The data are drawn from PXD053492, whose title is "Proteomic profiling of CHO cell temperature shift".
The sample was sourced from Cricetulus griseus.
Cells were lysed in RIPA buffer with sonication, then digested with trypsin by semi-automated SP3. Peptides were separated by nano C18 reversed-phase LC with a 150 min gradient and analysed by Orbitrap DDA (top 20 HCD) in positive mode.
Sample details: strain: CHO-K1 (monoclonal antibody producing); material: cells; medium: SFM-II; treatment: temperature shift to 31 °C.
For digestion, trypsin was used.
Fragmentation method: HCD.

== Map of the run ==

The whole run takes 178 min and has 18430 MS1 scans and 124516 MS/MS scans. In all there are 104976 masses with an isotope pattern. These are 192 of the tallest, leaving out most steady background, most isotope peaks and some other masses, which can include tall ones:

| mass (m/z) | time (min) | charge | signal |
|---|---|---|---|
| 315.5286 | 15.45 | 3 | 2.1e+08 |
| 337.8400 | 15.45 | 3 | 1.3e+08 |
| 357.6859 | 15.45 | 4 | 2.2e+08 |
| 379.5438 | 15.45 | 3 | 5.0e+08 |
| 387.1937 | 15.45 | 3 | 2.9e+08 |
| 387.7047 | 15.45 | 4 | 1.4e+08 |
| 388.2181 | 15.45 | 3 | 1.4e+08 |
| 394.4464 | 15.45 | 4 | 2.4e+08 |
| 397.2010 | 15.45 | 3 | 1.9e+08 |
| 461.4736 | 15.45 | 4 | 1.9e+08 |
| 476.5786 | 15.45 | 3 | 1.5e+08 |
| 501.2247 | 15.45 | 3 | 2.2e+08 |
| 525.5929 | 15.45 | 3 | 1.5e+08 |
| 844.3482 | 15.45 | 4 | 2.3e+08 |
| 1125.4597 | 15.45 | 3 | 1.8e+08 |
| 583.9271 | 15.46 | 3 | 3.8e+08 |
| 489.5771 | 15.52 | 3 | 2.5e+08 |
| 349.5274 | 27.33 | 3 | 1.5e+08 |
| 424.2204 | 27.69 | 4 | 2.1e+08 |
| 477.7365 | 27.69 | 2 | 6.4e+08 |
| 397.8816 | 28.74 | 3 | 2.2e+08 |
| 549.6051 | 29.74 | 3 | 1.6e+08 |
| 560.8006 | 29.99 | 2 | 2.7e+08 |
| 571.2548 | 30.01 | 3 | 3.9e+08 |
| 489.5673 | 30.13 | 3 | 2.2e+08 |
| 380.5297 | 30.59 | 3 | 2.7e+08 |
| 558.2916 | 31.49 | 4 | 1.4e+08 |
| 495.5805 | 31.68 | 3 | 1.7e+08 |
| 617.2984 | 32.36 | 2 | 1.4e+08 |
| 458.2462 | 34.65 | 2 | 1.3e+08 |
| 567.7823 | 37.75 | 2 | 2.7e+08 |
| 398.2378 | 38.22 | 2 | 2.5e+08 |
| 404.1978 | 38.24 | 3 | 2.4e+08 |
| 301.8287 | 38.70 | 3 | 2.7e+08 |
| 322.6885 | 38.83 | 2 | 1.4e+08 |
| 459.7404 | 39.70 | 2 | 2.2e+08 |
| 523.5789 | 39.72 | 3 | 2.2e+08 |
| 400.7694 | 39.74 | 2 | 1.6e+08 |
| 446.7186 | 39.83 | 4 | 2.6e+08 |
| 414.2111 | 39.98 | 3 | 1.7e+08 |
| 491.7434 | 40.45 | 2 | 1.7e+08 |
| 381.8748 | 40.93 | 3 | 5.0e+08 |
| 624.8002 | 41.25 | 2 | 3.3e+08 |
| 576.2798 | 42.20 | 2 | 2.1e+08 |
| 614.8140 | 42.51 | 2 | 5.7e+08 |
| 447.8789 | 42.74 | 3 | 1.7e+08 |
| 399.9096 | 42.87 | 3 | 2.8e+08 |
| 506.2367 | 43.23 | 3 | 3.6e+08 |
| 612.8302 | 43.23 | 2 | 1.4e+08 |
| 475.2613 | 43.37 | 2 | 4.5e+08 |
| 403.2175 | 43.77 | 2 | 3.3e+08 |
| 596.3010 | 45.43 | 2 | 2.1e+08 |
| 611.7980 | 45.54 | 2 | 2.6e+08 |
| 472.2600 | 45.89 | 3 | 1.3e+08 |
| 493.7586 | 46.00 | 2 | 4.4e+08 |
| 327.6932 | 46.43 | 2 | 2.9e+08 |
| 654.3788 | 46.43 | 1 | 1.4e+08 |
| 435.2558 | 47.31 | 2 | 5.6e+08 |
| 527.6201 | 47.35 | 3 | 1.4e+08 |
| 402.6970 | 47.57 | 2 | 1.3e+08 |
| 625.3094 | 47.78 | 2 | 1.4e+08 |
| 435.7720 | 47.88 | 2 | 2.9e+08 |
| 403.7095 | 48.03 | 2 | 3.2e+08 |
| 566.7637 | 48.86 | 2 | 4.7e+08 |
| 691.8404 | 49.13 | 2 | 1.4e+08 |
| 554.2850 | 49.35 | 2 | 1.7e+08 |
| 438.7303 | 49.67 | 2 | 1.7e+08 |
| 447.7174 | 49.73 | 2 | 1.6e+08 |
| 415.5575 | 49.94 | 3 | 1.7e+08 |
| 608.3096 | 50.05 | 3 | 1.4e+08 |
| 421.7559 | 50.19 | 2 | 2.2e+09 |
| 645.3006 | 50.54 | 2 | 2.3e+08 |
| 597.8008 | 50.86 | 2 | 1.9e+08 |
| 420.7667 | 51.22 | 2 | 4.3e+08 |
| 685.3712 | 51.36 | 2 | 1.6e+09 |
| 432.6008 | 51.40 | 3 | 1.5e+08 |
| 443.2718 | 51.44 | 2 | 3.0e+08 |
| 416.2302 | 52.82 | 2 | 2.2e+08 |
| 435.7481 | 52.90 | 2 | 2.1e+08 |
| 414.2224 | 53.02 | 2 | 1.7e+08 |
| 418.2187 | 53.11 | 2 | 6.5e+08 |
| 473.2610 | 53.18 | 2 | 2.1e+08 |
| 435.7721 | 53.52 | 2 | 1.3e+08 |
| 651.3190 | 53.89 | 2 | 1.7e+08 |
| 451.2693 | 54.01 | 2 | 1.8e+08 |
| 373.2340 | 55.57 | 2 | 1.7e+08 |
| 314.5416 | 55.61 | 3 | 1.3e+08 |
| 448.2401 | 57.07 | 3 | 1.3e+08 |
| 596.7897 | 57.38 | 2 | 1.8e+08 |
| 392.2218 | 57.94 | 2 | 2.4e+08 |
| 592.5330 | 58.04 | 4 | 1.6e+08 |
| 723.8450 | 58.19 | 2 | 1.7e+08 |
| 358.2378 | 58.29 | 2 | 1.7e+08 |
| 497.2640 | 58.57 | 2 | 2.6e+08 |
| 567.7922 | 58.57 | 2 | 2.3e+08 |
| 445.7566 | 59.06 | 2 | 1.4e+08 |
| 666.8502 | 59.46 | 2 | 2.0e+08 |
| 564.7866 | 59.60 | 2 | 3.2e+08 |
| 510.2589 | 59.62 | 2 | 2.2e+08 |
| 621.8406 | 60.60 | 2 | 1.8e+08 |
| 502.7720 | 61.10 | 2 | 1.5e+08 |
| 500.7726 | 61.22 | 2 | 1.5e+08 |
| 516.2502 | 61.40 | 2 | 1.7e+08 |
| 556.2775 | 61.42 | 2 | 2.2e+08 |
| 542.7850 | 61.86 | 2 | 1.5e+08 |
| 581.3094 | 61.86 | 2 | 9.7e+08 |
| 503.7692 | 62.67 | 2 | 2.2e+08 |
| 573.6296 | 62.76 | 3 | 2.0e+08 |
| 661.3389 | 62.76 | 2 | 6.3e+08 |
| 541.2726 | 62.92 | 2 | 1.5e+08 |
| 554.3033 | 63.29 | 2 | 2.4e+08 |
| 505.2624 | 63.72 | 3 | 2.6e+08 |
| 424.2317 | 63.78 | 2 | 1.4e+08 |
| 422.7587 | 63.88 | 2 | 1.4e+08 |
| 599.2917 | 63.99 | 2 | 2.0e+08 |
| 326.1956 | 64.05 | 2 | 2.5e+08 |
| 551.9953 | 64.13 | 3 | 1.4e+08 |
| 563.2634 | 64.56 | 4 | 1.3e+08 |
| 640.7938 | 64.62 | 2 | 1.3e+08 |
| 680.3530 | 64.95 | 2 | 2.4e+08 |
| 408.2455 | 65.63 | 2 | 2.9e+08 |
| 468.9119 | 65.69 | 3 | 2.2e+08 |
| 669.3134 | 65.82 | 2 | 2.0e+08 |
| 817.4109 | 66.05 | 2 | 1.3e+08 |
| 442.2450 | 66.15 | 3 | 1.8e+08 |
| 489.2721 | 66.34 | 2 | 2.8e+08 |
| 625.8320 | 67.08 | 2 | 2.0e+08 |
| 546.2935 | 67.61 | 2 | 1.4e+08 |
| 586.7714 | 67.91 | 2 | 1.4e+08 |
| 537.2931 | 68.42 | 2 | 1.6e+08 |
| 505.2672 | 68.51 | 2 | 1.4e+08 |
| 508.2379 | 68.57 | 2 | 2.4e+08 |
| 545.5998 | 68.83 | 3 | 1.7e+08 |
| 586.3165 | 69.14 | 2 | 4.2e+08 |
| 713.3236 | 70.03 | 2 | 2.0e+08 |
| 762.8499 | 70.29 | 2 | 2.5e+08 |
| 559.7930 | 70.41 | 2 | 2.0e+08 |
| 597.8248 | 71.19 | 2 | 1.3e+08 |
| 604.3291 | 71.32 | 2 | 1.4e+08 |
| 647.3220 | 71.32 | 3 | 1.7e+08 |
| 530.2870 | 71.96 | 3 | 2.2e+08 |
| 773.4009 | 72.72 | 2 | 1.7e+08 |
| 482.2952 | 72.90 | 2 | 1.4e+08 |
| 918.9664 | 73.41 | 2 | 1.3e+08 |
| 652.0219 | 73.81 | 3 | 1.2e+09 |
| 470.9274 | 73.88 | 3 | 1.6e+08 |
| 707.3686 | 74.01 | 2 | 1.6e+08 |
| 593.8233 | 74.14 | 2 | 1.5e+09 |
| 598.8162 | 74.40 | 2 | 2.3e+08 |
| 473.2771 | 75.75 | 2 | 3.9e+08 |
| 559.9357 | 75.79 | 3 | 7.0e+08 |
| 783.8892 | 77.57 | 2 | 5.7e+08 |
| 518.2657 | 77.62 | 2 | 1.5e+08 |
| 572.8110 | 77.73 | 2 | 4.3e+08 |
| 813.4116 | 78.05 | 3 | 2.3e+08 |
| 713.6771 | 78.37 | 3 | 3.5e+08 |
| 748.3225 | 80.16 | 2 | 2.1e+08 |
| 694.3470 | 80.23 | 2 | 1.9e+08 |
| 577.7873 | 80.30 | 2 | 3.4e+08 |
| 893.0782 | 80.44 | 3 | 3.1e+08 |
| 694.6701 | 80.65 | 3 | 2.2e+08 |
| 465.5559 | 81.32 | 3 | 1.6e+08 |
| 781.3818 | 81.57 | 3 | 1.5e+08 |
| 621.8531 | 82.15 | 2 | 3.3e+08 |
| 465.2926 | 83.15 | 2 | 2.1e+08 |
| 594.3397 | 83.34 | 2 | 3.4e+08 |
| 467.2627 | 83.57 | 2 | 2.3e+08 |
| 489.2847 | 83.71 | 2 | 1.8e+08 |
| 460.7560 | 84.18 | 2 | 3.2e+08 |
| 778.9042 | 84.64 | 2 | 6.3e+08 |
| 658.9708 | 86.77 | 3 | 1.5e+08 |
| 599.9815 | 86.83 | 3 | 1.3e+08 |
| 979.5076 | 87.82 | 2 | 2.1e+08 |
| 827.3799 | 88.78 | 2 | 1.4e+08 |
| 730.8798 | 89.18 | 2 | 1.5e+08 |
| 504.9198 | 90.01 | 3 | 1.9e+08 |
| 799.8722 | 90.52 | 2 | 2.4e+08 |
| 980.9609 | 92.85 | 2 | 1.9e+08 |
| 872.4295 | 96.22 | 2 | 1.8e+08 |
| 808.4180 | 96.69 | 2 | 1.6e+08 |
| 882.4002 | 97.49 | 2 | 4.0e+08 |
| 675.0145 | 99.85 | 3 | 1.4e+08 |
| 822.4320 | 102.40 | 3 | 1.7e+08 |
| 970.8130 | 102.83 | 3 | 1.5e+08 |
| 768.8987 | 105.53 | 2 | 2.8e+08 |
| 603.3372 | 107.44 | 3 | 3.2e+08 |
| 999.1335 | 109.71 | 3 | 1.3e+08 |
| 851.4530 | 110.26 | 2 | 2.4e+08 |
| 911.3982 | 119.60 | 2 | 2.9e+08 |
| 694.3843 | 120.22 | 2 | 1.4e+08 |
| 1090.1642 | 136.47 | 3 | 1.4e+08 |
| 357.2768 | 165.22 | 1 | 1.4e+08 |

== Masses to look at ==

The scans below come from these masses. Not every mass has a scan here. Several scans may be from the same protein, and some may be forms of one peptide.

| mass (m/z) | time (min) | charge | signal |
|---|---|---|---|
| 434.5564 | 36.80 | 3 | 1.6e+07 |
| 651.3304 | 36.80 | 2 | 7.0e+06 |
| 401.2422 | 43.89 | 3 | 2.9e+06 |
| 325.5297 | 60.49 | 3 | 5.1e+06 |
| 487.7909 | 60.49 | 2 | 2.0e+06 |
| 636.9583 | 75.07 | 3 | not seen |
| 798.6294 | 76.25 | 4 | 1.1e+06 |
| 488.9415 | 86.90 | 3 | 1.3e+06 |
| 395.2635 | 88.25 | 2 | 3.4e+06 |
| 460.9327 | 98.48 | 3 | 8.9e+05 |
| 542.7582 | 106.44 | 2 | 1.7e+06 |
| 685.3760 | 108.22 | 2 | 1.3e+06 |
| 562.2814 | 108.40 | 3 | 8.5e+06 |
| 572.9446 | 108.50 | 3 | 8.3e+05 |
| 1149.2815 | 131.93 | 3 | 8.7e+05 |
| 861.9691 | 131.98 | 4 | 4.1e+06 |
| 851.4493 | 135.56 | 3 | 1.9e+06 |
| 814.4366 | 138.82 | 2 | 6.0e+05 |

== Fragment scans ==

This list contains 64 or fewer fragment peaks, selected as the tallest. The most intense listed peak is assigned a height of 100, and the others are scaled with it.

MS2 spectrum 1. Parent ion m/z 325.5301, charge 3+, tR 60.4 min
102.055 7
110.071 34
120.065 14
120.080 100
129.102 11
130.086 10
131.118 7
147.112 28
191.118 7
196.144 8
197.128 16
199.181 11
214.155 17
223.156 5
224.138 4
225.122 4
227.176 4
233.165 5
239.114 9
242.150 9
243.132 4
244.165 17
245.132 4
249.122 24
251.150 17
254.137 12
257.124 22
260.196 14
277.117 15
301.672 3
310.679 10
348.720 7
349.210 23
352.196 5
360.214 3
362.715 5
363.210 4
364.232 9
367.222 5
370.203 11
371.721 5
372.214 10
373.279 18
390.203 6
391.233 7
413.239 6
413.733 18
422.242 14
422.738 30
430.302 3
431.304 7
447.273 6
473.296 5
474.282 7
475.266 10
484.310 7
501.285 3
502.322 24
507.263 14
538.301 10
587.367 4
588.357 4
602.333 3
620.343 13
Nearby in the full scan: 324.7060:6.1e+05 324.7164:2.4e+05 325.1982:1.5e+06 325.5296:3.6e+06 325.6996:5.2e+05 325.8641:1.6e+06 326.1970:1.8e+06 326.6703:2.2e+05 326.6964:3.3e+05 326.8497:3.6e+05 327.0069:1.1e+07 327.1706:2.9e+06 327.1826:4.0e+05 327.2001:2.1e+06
ID: LQILHIHT
Match probability: 0.99
Protein: Vesicle-fusing ATPase (NSF, P18708)
Peak identities:
120.065  y1
257.124  y2
370.203  y3
507.263  y4
254.137  y4++
620.343  y5
310.679  y5++
367.222  y6++
242.150  b2
102.055  y1-H2O
239.114  y2-H2O
352.196  y3-H2O
245.132  y4-H2O++
602.333  y5-H2O
301.672  y5-H2O++
422.242  y7-H2O++
422.738  y7-NH3++
224.138  b2-H2O
225.122  b2-NH3
587.367  b5-H2O
588.357  b5-NH3
214.155  a2
364.232  internal-ILH
110.071  imm. H

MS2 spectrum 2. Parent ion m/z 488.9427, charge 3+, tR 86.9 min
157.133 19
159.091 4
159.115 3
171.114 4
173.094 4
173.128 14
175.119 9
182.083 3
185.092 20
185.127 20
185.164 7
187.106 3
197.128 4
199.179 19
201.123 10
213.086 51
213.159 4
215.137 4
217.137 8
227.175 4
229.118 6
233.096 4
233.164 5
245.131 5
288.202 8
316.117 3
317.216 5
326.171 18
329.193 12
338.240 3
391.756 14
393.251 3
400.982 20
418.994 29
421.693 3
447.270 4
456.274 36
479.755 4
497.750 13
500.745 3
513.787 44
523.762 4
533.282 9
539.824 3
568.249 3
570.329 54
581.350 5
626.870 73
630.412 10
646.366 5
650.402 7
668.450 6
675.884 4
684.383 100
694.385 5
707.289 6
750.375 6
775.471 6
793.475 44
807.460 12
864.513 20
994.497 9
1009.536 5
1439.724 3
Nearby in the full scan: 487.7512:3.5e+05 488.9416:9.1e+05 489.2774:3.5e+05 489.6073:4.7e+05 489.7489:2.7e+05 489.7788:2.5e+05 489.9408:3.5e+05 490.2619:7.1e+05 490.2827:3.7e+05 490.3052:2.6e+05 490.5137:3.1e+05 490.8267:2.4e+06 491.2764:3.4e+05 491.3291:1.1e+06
ID: PDLIDEALLRPGR
Match probability: 0.99
Protein: Vesicle-fusing ATPase (NSF, P18708)
Peak identities:
175.119  y1
329.193  y3
391.756  y7++
456.274  y8++
513.787  y9++
570.329  y10++
626.870  y11++
684.383  y12++
213.086  b2
326.171  b3
581.350  y5-NH3
447.270  y8-H2O++
1009.536  y9-NH3
185.092  a2
157.133  internal-AL-CO
185.127  internal-AL
199.179  internal-LI-CO
201.123  internal-DL-CO
227.175  internal-LI
229.118  internal-DL

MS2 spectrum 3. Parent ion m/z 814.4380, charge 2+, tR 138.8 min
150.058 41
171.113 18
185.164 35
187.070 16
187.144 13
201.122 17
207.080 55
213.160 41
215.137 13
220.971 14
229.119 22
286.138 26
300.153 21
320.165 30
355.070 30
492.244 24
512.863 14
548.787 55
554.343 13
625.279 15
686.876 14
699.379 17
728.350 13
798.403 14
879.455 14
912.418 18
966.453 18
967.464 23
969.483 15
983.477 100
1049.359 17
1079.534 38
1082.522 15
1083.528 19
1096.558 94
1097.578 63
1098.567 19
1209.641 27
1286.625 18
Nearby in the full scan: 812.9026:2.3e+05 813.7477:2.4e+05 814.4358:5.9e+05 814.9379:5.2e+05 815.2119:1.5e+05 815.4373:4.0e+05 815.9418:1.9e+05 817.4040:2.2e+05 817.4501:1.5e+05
ID: IDGVEQLNNILVIGM
Match probability: 0.99
Protein: Vesicle-fusing ATPase (NSF, P18708)
Peak identities:
150.058  y1
207.080  y2
320.165  y3
229.119  b2
286.138  b3
983.477  b9
1096.558  b10
1209.641  b11
625.279  b6-NH3
966.453  b9-NH3
1079.534  b10-NH3
201.122  a2
171.113  internal-IG
185.164  internal-LV-CO
213.160  internal-LV

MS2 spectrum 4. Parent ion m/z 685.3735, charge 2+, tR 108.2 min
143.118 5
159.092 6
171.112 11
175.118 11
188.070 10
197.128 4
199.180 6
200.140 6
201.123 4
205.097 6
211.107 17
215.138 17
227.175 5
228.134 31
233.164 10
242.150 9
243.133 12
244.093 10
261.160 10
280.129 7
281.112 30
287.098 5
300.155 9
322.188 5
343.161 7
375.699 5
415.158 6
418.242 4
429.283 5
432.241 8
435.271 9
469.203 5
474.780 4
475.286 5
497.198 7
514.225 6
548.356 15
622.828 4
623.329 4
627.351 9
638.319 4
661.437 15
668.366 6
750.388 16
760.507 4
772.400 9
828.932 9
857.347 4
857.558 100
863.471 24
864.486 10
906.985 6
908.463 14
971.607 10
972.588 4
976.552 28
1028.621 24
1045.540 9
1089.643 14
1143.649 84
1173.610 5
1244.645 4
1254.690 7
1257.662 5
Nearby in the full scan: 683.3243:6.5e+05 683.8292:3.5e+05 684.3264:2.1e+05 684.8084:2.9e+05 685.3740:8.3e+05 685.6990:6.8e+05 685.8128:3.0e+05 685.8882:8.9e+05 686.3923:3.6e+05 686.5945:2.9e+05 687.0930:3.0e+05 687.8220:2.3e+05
ID: LGANSGLHIIIFD
Match probability: 0.99
Protein: Vesicle-fusing ATPase (NSF, P18708)
Peak identities:
281.112  y2
171.112  b2
242.150  b3
750.388  b8
375.699  b8++
863.471  b9
432.241  b9++
976.552  b10
1089.643  b11
143.118  a2

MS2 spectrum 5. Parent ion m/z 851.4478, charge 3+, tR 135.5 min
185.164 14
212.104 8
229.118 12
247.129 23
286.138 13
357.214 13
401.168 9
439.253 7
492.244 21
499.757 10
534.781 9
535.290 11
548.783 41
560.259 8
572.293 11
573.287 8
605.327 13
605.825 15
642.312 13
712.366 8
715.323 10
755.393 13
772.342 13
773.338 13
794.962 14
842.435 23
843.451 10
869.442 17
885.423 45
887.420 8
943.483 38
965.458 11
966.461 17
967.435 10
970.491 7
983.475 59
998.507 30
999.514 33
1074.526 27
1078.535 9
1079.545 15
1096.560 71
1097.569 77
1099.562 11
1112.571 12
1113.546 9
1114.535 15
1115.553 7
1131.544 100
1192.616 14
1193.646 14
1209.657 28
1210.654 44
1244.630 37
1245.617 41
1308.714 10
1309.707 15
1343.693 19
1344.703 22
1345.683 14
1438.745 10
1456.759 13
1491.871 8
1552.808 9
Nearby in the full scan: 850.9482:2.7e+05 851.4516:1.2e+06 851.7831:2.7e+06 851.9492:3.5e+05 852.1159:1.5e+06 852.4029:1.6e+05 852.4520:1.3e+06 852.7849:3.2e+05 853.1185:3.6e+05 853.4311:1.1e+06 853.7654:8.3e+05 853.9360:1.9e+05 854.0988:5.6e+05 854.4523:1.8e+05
Against scan 3, the neutral mass is about 924.46 Da heavier. The peaks in common include that scan's b2, b3, b9, b10 and b11. Moved by the same mass: that scan's y1 to 1074.526 (y9 here), y2 to 1131.544 (y10 here), y3 to 1244.630 (y11 here).
ID: IDGVEQLNNILVIGMTNRPDLID
Match probability: 0.99
Protein: Vesicle-fusing ATPase (NSF, P18708)
Peak identities:
247.129  y2
572.293  y5
842.435  y7
943.483  y8
1074.526  y9
1131.544  y10
1244.630  y11
1343.693  y12
229.118  b2
286.138  b3
642.312  b6
755.393  b7
869.442  b8
983.475  b9
1096.560  b10
1209.657  b11
1308.714  b12
1113.546  y10-H2O
965.458  b9-H2O
966.461  b9-NH3
1079.545  b10-NH3
1192.616  b11-NH3
401.168  internal-DGVE
439.253  internal-PDLI
1097.569  b10 isotope
1309.707  b12 isotope
1344.703  y12 isotope

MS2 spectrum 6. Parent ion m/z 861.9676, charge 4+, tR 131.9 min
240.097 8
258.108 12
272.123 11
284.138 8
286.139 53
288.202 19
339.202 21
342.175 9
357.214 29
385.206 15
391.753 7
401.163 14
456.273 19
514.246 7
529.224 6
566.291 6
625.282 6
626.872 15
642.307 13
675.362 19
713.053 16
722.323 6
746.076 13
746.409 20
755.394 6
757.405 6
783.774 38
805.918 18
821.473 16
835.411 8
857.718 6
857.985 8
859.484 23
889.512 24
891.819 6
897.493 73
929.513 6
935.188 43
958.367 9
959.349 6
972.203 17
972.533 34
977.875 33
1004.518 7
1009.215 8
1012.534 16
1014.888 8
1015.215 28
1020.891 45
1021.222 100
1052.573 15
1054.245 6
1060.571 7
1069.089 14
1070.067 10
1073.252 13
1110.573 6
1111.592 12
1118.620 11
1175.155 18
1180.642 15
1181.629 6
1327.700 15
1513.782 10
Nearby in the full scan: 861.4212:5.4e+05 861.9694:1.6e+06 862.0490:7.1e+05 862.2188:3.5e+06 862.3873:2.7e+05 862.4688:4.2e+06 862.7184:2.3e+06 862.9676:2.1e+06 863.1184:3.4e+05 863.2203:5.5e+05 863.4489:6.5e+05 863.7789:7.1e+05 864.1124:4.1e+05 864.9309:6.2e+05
Compared with scan 5, this peptide measures about 892.52 Da heavier. Recurring here: that scan's b3, b6 and b7.
ID: IDGVEQLNNILVIGMTNRPDLIDEALLRPGR
Match probability: 0.90
Protein: Vesicle-fusing ATPase (NSF, P18708)
Peak identities:
391.753  y7++
456.273  y8++
626.872  y11++
1012.534  y18++
675.362  y18+++
1069.089  y19++
713.053  y19+++
1118.620  y20++
746.076  y20+++
1175.155  y21++
783.774  y21+++
821.473  y22+++
859.484  y23+++
897.493  y24+++
935.188  y25+++
977.875  y26+++
1020.891  y27+++
286.139  b3
385.206  b4
514.246  b5
642.307  b6
755.394  b7
1060.571  y19-NH3++
625.282  b6-NH3
357.214  a4
857.718  p-NH3++++
240.097  internal-EQ-H2O
258.108  internal-EQ
272.123  internal-DGV
342.175  internal-LNN
401.163  internal-DGVE
746.409  y20+++ isotope
1021.222  y27+++ isotope
Looks chimeric with: IPWFQYPIIYDIR (2+), giving y2 288.202, y4 566.291, b6 835.411, y7 889.512, y8 1052.573, y10 1327.700, y11 1513.782

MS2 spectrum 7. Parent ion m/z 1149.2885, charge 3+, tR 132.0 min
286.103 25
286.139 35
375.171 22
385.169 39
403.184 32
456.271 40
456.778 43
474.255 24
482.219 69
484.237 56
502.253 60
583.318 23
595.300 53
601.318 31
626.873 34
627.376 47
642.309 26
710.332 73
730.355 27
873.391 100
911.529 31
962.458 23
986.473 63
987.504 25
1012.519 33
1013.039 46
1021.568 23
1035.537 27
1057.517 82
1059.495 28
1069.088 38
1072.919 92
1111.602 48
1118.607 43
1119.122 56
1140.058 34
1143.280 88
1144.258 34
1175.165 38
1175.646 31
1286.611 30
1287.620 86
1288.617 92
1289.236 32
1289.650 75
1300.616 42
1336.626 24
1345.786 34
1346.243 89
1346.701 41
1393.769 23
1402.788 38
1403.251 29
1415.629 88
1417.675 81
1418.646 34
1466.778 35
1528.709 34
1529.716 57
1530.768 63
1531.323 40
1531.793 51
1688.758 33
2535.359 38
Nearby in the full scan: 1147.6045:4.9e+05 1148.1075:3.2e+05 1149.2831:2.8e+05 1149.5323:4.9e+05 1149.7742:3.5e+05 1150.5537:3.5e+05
ID: IDGVEQLNNILVIGMTNR[Deamidated]PDLIDEALLRPGR
Match probability: 0.45
Alternative assignments: IDGVEQLN[Deamidated]NILVIGMTNRPDLIDEALLRPGR, 0.15; IDGVEQLNNILVIGMTN[Deamidated]RPDLIDEALLRPGR, 0.10; IDGVEQLNN[Deamidated]ILVIGMTNRPDLIDEALLRPGR, 0.05
Same sequence; the site is what is uncertain.
Protein: Vesicle-fusing ATPase (NSF, P18708), if the peptide is right
Peak identities (first sequence):
911.529  y8
456.271  y8++
626.873  y11++
1013.039  y18++
1119.122  y20++
1175.646  y21++
1289.236  y23++
1346.243  y24++
1402.788  y25++
1466.778  y26++
1531.323  y27++
286.139  b3
642.309  b6
2535.359  b23
1393.769  y25-H2O++
1143.280  p-H2O+++
627.376  y11++ isotope

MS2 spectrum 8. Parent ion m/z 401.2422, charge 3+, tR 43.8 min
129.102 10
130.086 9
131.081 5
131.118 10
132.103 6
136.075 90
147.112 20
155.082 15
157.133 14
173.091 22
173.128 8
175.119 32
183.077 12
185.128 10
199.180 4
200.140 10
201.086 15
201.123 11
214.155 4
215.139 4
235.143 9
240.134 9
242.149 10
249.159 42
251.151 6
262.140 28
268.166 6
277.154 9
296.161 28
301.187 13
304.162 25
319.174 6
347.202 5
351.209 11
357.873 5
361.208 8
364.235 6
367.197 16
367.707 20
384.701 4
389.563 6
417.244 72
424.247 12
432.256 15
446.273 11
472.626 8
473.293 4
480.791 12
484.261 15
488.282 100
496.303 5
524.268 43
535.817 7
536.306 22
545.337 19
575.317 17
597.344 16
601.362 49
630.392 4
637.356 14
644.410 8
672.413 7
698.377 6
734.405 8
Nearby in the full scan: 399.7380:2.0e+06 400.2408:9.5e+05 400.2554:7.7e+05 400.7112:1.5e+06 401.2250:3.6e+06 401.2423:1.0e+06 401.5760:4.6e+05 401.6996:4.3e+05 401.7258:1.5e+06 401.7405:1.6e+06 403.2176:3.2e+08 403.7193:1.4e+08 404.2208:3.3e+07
Compared with scan 1, this peptide measures about 227.14 Da heavier. The peaks in common include scan 1's b2. Moved by the same mass, divided by the ion's charge: scan 1's y1 to 347.202 (y3 here), y2 to 484.261 (y4 here), y3 to 597.344 (y5 here), y4 to 734.405 (y6 here), y4++ to 367.707 (y6++ here).
ID: LQILHIHTAR
Match probability: 0.99
Protein: Vesicle-fusing ATPase (NSF, P18708)
Peak identities:
175.119  y1
347.202  y3
484.261  y4
597.344  y5
734.405  y6
367.707  y6++
424.247  y7++
480.791  y8++
242.149  b2
535.817  y9-H2O++
536.306  y9-NH3++
214.155  a2
601.362  p++
Looks chimeric with: ASVLLGSR (2+), giving y3 319.174, y4 432.256, y5 545.337, y6 644.410

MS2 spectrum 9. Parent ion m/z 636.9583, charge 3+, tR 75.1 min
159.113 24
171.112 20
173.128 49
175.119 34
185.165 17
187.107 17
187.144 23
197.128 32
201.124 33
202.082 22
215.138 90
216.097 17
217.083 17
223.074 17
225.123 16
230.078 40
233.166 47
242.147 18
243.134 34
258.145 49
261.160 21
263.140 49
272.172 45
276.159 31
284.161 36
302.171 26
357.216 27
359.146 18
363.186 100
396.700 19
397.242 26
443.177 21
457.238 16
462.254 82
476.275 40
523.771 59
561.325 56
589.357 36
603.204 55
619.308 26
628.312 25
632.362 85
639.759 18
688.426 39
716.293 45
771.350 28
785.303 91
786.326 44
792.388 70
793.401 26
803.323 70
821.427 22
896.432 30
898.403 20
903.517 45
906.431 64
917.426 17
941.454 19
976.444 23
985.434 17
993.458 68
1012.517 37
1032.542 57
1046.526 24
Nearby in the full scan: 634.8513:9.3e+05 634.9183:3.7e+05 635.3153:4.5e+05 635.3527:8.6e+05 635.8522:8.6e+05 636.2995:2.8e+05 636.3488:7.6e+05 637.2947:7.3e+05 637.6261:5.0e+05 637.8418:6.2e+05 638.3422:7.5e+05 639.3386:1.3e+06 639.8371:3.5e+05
ID: C[Carbamidomethyl]PTDELSLSNC[Carbamidomethyl]AVVSEK
Match probability: 0.99
Protein: Vesicle-fusing ATPase (NSF, P18708)
Peak identities:
276.159  y2
363.186  y3
462.254  y4
561.325  y5
632.362  y6
792.388  y7
396.700  y7++
906.431  y8
993.458  y9
603.204  b5
716.293  b6
803.323  b7
258.145  y2-H2O
976.444  y9-NH3
785.303  b7-H2O
898.403  b8-H2O
985.434  b9-H2O
443.177  internal-PTDE

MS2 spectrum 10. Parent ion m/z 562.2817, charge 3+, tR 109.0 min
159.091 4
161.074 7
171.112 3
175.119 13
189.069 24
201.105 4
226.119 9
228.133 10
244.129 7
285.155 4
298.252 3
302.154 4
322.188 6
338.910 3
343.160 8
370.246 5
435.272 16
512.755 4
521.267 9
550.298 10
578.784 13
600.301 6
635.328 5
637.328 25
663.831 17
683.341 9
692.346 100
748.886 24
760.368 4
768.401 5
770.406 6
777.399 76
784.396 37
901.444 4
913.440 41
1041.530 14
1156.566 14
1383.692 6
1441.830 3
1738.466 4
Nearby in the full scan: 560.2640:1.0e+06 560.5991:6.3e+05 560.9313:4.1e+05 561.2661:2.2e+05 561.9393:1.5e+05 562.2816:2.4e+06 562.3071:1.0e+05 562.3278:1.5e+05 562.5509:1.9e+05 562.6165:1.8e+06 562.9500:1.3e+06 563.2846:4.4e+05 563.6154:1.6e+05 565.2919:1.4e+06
ID: MGIGGLDKEFSDIFR
Match probability: 0.99
Protein: Vesicle-fusing ATPase (NSF, P18708)
Peak identities:
175.119  y1
322.188  y2
435.272  y3
550.298  y4
637.328  y5
784.396  y6
913.440  y7
1041.530  y8
521.267  y8++
1156.566  y9
578.784  y9++
635.328  y10++
663.831  y11++
1383.692  y12
692.346  y12++
748.886  y13++
777.399  y14++
189.069  b2
302.154  b3
901.444  b9
512.755  y8-NH3++
683.341  y12-H2O++
768.401  y14-H2O++
161.074  a2
171.112  internal-GI
228.133  internal-GIG
244.129  internal-DK
285.155  internal-GIGG
343.160  internal-GGLD

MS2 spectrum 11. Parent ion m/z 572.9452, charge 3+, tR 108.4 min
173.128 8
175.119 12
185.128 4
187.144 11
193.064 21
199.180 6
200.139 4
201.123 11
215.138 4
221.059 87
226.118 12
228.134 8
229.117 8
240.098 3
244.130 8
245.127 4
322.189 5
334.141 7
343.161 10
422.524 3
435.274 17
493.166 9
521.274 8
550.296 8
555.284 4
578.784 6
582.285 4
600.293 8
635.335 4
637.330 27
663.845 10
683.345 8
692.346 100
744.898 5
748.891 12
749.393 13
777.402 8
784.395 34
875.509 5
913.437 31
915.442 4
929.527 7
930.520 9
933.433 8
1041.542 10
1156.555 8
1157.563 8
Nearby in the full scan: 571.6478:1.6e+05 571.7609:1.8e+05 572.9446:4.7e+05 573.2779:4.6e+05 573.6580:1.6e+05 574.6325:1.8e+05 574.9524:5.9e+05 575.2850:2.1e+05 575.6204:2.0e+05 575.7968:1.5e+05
Compared with scan 10, the neutral mass is about 31.99 Da heavier. Recurring here: scan 10's y8++, y9, y9++, y10++, y11++, y12++, y13++ and y14++. Moved by the same mass: scan 10's b2 to 221.059, b3 to 334.141, b9 to 933.433.
ID: M[Dioxidation]GIGGLDKEFSDIFR
Match probability: 0.90
Protein: Vesicle-fusing ATPase (NSF, P18708)
Peak identities:
175.119  y1
322.189  y2
435.274  y3
550.296  y4
637.330  y5
784.395  y6
913.437  y7
1041.542  y8
521.274  y8++
1156.555  y9
578.784  y9++
635.335  y10++
663.845  y11++
692.346  y12++
748.891  y13++
777.402  y14++
221.059  b2
334.141  b3
933.433  b9
683.345  y12-H2O++
193.064  a2
201.123  internal-LD-CO
228.134  internal-GIG
229.117  internal-LD
244.130  internal-DK
343.161  internal-GGLD
749.393  y13++ isotope
1157.563  y9 isotope

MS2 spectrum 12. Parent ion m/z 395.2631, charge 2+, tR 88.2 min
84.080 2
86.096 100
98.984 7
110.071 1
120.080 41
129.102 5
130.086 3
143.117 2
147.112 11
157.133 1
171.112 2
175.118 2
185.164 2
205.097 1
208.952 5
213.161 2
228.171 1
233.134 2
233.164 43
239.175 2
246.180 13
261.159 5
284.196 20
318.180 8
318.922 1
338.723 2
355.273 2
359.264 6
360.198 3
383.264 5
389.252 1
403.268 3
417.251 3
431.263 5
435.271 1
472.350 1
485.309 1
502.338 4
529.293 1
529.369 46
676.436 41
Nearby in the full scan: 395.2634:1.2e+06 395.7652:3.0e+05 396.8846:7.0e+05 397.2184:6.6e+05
ID: LFGLLVK
Match probability: 0.99
Protein: Vesicle-fusing ATPase (NSF, P18708)
Peak identities:
147.112  y1
246.180  y2
359.264  y3
472.350  y4
529.369  y5
676.436  y6
338.723  y6++
261.159  b2
318.180  b3
431.263  b4
129.102  y1-H2O
130.086  y1-NH3
228.171  y2-H2O
233.164  a2
403.268  a4
143.117  internal-GL-CO
171.112  internal-GL
185.164  internal-LV-CO
205.097  internal-FG
213.161  internal-LV
284.196  internal-GLL
383.264  internal-GLLV
84.080  imm. K-NH3
86.096  imm. L/I
120.080  imm. F

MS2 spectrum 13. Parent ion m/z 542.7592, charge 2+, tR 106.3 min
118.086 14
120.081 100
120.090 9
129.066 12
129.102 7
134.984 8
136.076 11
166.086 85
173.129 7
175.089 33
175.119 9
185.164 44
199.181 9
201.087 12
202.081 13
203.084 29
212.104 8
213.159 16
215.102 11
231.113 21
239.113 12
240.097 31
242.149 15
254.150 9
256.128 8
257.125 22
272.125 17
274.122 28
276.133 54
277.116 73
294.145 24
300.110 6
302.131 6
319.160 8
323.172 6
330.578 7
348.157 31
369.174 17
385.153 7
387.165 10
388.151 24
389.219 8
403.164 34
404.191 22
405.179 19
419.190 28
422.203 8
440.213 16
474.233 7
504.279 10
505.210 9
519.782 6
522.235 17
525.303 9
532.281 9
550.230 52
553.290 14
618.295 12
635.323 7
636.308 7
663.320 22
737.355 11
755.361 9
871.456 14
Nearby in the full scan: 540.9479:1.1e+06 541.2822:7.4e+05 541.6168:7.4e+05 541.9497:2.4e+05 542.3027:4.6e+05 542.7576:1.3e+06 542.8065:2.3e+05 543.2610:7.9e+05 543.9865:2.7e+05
ID: MAAEFIQQF
Match probability: 0.99
Protein: Vesicle-fusing ATPase (NSF, P18708)
Peak identities:
166.086  y1
294.145  y2
422.203  y3
203.084  b2
274.122  b3
403.164  b4
550.230  b5
663.320  b6
276.133  y2-H2O
277.116  y2-NH3
404.191  y3-H2O
405.179  y3-NH3
385.153  b4-H2O
175.089  a2
522.235  a5
635.323  a6
201.087  internal-AE
242.149  internal-IQ
257.125  internal-QQ
272.125  internal-AAE
348.157  internal-AEF
389.219  internal-FIQ
419.190  internal-AAEF
120.081  imm. F

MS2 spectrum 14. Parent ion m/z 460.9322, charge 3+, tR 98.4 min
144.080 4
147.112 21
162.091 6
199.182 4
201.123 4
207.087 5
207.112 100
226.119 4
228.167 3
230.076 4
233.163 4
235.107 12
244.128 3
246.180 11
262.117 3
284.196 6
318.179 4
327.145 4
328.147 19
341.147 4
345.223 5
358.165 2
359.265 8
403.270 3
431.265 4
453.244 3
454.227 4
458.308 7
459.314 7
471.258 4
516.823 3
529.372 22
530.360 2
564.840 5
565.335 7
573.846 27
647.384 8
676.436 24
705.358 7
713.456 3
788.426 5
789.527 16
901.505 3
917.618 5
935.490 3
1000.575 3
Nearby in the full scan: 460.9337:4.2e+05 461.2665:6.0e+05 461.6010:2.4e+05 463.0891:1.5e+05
Compared with scan 12, this peptide measures about 591.26 Da heavier. Recurring here: scan 12's y1, y2, y3, y5 and y6.
ID: SFNDKLFGLLVK
Match probability: 0.99
Protein: Vesicle-fusing ATPase (NSF, P18708)
Peak identities:
147.112  y1
246.180  y2
359.265  y3
529.372  y5
676.436  y6
789.527  y7
917.618  y8
459.314  y8++
516.823  y9++
573.846  y10++
647.384  y11++
235.107  b2
705.358  b6
228.167  y4-NH3++
564.840  y10-H2O++
565.335  y10-NH3++
207.112  a2
230.076  internal-ND
244.128  internal-DK
262.117  internal-FN
284.196  internal-GLL
318.179  internal-LFG
431.265  internal-LFGL
471.258  internal-NDKL

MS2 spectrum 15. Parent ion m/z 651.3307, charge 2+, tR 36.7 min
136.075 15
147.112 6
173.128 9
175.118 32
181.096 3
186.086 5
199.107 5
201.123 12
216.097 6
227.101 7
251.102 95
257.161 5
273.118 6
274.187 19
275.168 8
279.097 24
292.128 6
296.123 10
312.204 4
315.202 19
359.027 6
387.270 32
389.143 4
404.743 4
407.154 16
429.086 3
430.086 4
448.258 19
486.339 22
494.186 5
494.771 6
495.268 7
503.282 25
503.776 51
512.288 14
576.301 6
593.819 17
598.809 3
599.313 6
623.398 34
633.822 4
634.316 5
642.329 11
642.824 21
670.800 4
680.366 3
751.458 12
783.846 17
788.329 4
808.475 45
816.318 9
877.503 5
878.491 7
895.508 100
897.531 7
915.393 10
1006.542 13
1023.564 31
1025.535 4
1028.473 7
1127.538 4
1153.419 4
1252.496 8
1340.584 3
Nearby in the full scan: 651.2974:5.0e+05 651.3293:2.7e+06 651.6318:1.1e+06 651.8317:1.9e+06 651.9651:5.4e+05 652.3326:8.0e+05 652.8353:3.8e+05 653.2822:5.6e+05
ID: DYQSGQHVIVR
Match probability: 0.99
Protein: Vesicle-fusing ATPase (NSF, P18708)
Peak identities:
175.118  y1
274.187  y2
387.270  y3
486.339  y4
623.398  y5
312.204  y5++
751.458  y6
808.475  y7
404.743  y7++
895.508  y8
448.258  y8++
1023.564  y9
512.288  y9++
593.819  y10++
279.097  b2
407.154  b3
494.186  b4
816.318  b7
915.393  b8
1028.473  b9
1127.538  b10
257.161  y2-NH3
877.503  y8-H2O
878.491  y8-NH3
1006.542  y9-NH3
503.282  y9-H2O++
503.776  y9-NH3++
389.143  b3-H2O
251.102  a2
788.329  a7
642.329  p-H2O++
642.824  p-NH3++
186.086  internal-GQ
216.097  internal-QS
273.118  internal-QSG
292.128  internal-YQ
136.075  imm. Y

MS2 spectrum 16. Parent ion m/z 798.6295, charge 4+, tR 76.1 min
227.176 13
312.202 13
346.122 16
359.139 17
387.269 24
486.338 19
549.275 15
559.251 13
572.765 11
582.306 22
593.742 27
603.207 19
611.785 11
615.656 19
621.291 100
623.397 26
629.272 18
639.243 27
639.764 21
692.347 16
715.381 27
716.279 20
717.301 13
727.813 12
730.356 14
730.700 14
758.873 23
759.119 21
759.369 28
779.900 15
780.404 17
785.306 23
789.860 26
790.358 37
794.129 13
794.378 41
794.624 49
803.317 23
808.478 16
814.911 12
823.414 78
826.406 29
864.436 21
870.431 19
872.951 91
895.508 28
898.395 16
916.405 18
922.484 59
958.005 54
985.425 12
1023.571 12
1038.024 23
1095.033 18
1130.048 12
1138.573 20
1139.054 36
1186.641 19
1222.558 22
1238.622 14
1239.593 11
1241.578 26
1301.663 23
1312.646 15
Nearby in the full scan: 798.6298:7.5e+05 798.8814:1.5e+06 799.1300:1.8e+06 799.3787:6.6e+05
Against scan 9, the neutral mass is about 1282.64 Da heavier. Shared peaks include that scan's b5, b6 and b7. Moved by the same mass, divided by the ion's charge: scan 9's y7++ to 1038.024 (y18++ here).
ID: C[Carbamidomethyl]PTDELSLSNC[Carbamidomethyl]AVVSEKDYQSGQHVIVR
Match probability: 0.98
Protein: Vesicle-fusing ATPase (NSF, P18708)
Peak identities:
387.269  y3
486.338  y4
623.397  y5
312.202  y5++
808.478  y7
895.508  y8
1023.571  y9
1186.641  y10
1301.663  y11
715.381  y12++
779.900  y13++
823.414  y14++
549.275  y14+++
872.951  y15++
582.306  y15+++
922.484  y16++
958.005  y17++
1038.024  y18++
692.347  y18+++
1095.033  y19++
730.356  y19+++
1138.573  y20++
759.369  y20+++
1238.622  y22++
359.139  b3
603.207  b5
716.279  b6
803.317  b7
916.405  b8
814.911  y14-NH3++
864.436  y15-NH3++
1130.048  y20-NH3++
785.306  b7-H2O
898.395  b8-H2O
985.425  b9-H2O
794.129  p-H2O++++
794.378  p-NH3++++
346.122  internal-TDE
780.404  y13++ isotope
794.624  p-NH3++++ isotope

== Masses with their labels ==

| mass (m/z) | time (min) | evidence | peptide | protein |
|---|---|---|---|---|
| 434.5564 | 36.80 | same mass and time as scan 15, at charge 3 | DYQSGQHVIVR | NSF |
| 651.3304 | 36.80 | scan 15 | DYQSGQHVIVR | NSF |
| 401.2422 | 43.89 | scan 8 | LQILHIHTAR | NSF |
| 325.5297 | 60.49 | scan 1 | LQILHIHT | NSF |
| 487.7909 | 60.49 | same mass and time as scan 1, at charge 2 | LQILHIHT | NSF |
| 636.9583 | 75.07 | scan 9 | C[Carbamidomethyl]PTDELSLSNC[Carbamidomethyl]AVVSEK | NSF |
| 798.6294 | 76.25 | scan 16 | C[Carbamidomethyl]PTDELSLSNC[Carbamidomethyl]AVVSEKDYQSGQHVIVR | NSF |
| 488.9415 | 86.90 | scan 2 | PDLIDEALLRPGR | NSF |
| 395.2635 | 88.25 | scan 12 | LFGLLVK | NSF |
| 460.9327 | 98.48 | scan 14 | SFNDKLFGLLVK | NSF |
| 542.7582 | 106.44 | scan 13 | MAAEFIQQF | NSF |
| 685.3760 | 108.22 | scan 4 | LGANSGLHIIIFD | NSF |
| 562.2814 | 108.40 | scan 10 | MGIGGLDKEFSDIFR | NSF |
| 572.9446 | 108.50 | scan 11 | M[Dioxidation]GIGGLDKEFSDIFR | NSF |
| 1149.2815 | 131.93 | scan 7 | IDGVEQLNNILVIGMTNR[Deamidated]PDLIDEALLRPGR (only a guess) | NSF, if the peptide is right |
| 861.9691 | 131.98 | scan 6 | IDGVEQLNNILVIGMTNRPDLIDEALLRPGR | NSF |
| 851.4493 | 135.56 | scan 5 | IDGVEQLNNILVIGMTNRPDLID | NSF |
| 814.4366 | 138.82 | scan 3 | IDGVEQLNNILVIGM | NSF |

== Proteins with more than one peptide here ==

- Scans 1, 2, 3, 4, 5, 6, 8, 9, 10, 11, 12, 13, 14, 15 and 16: 14 peptides of Vesicle-fusing ATPase (NSF, P18708). These scans cover residues 11-38, 117-125, 139-150, 218-232, 316-328, 358-388 and 404-413 of its 744 residues. Scan 7 may belong here too.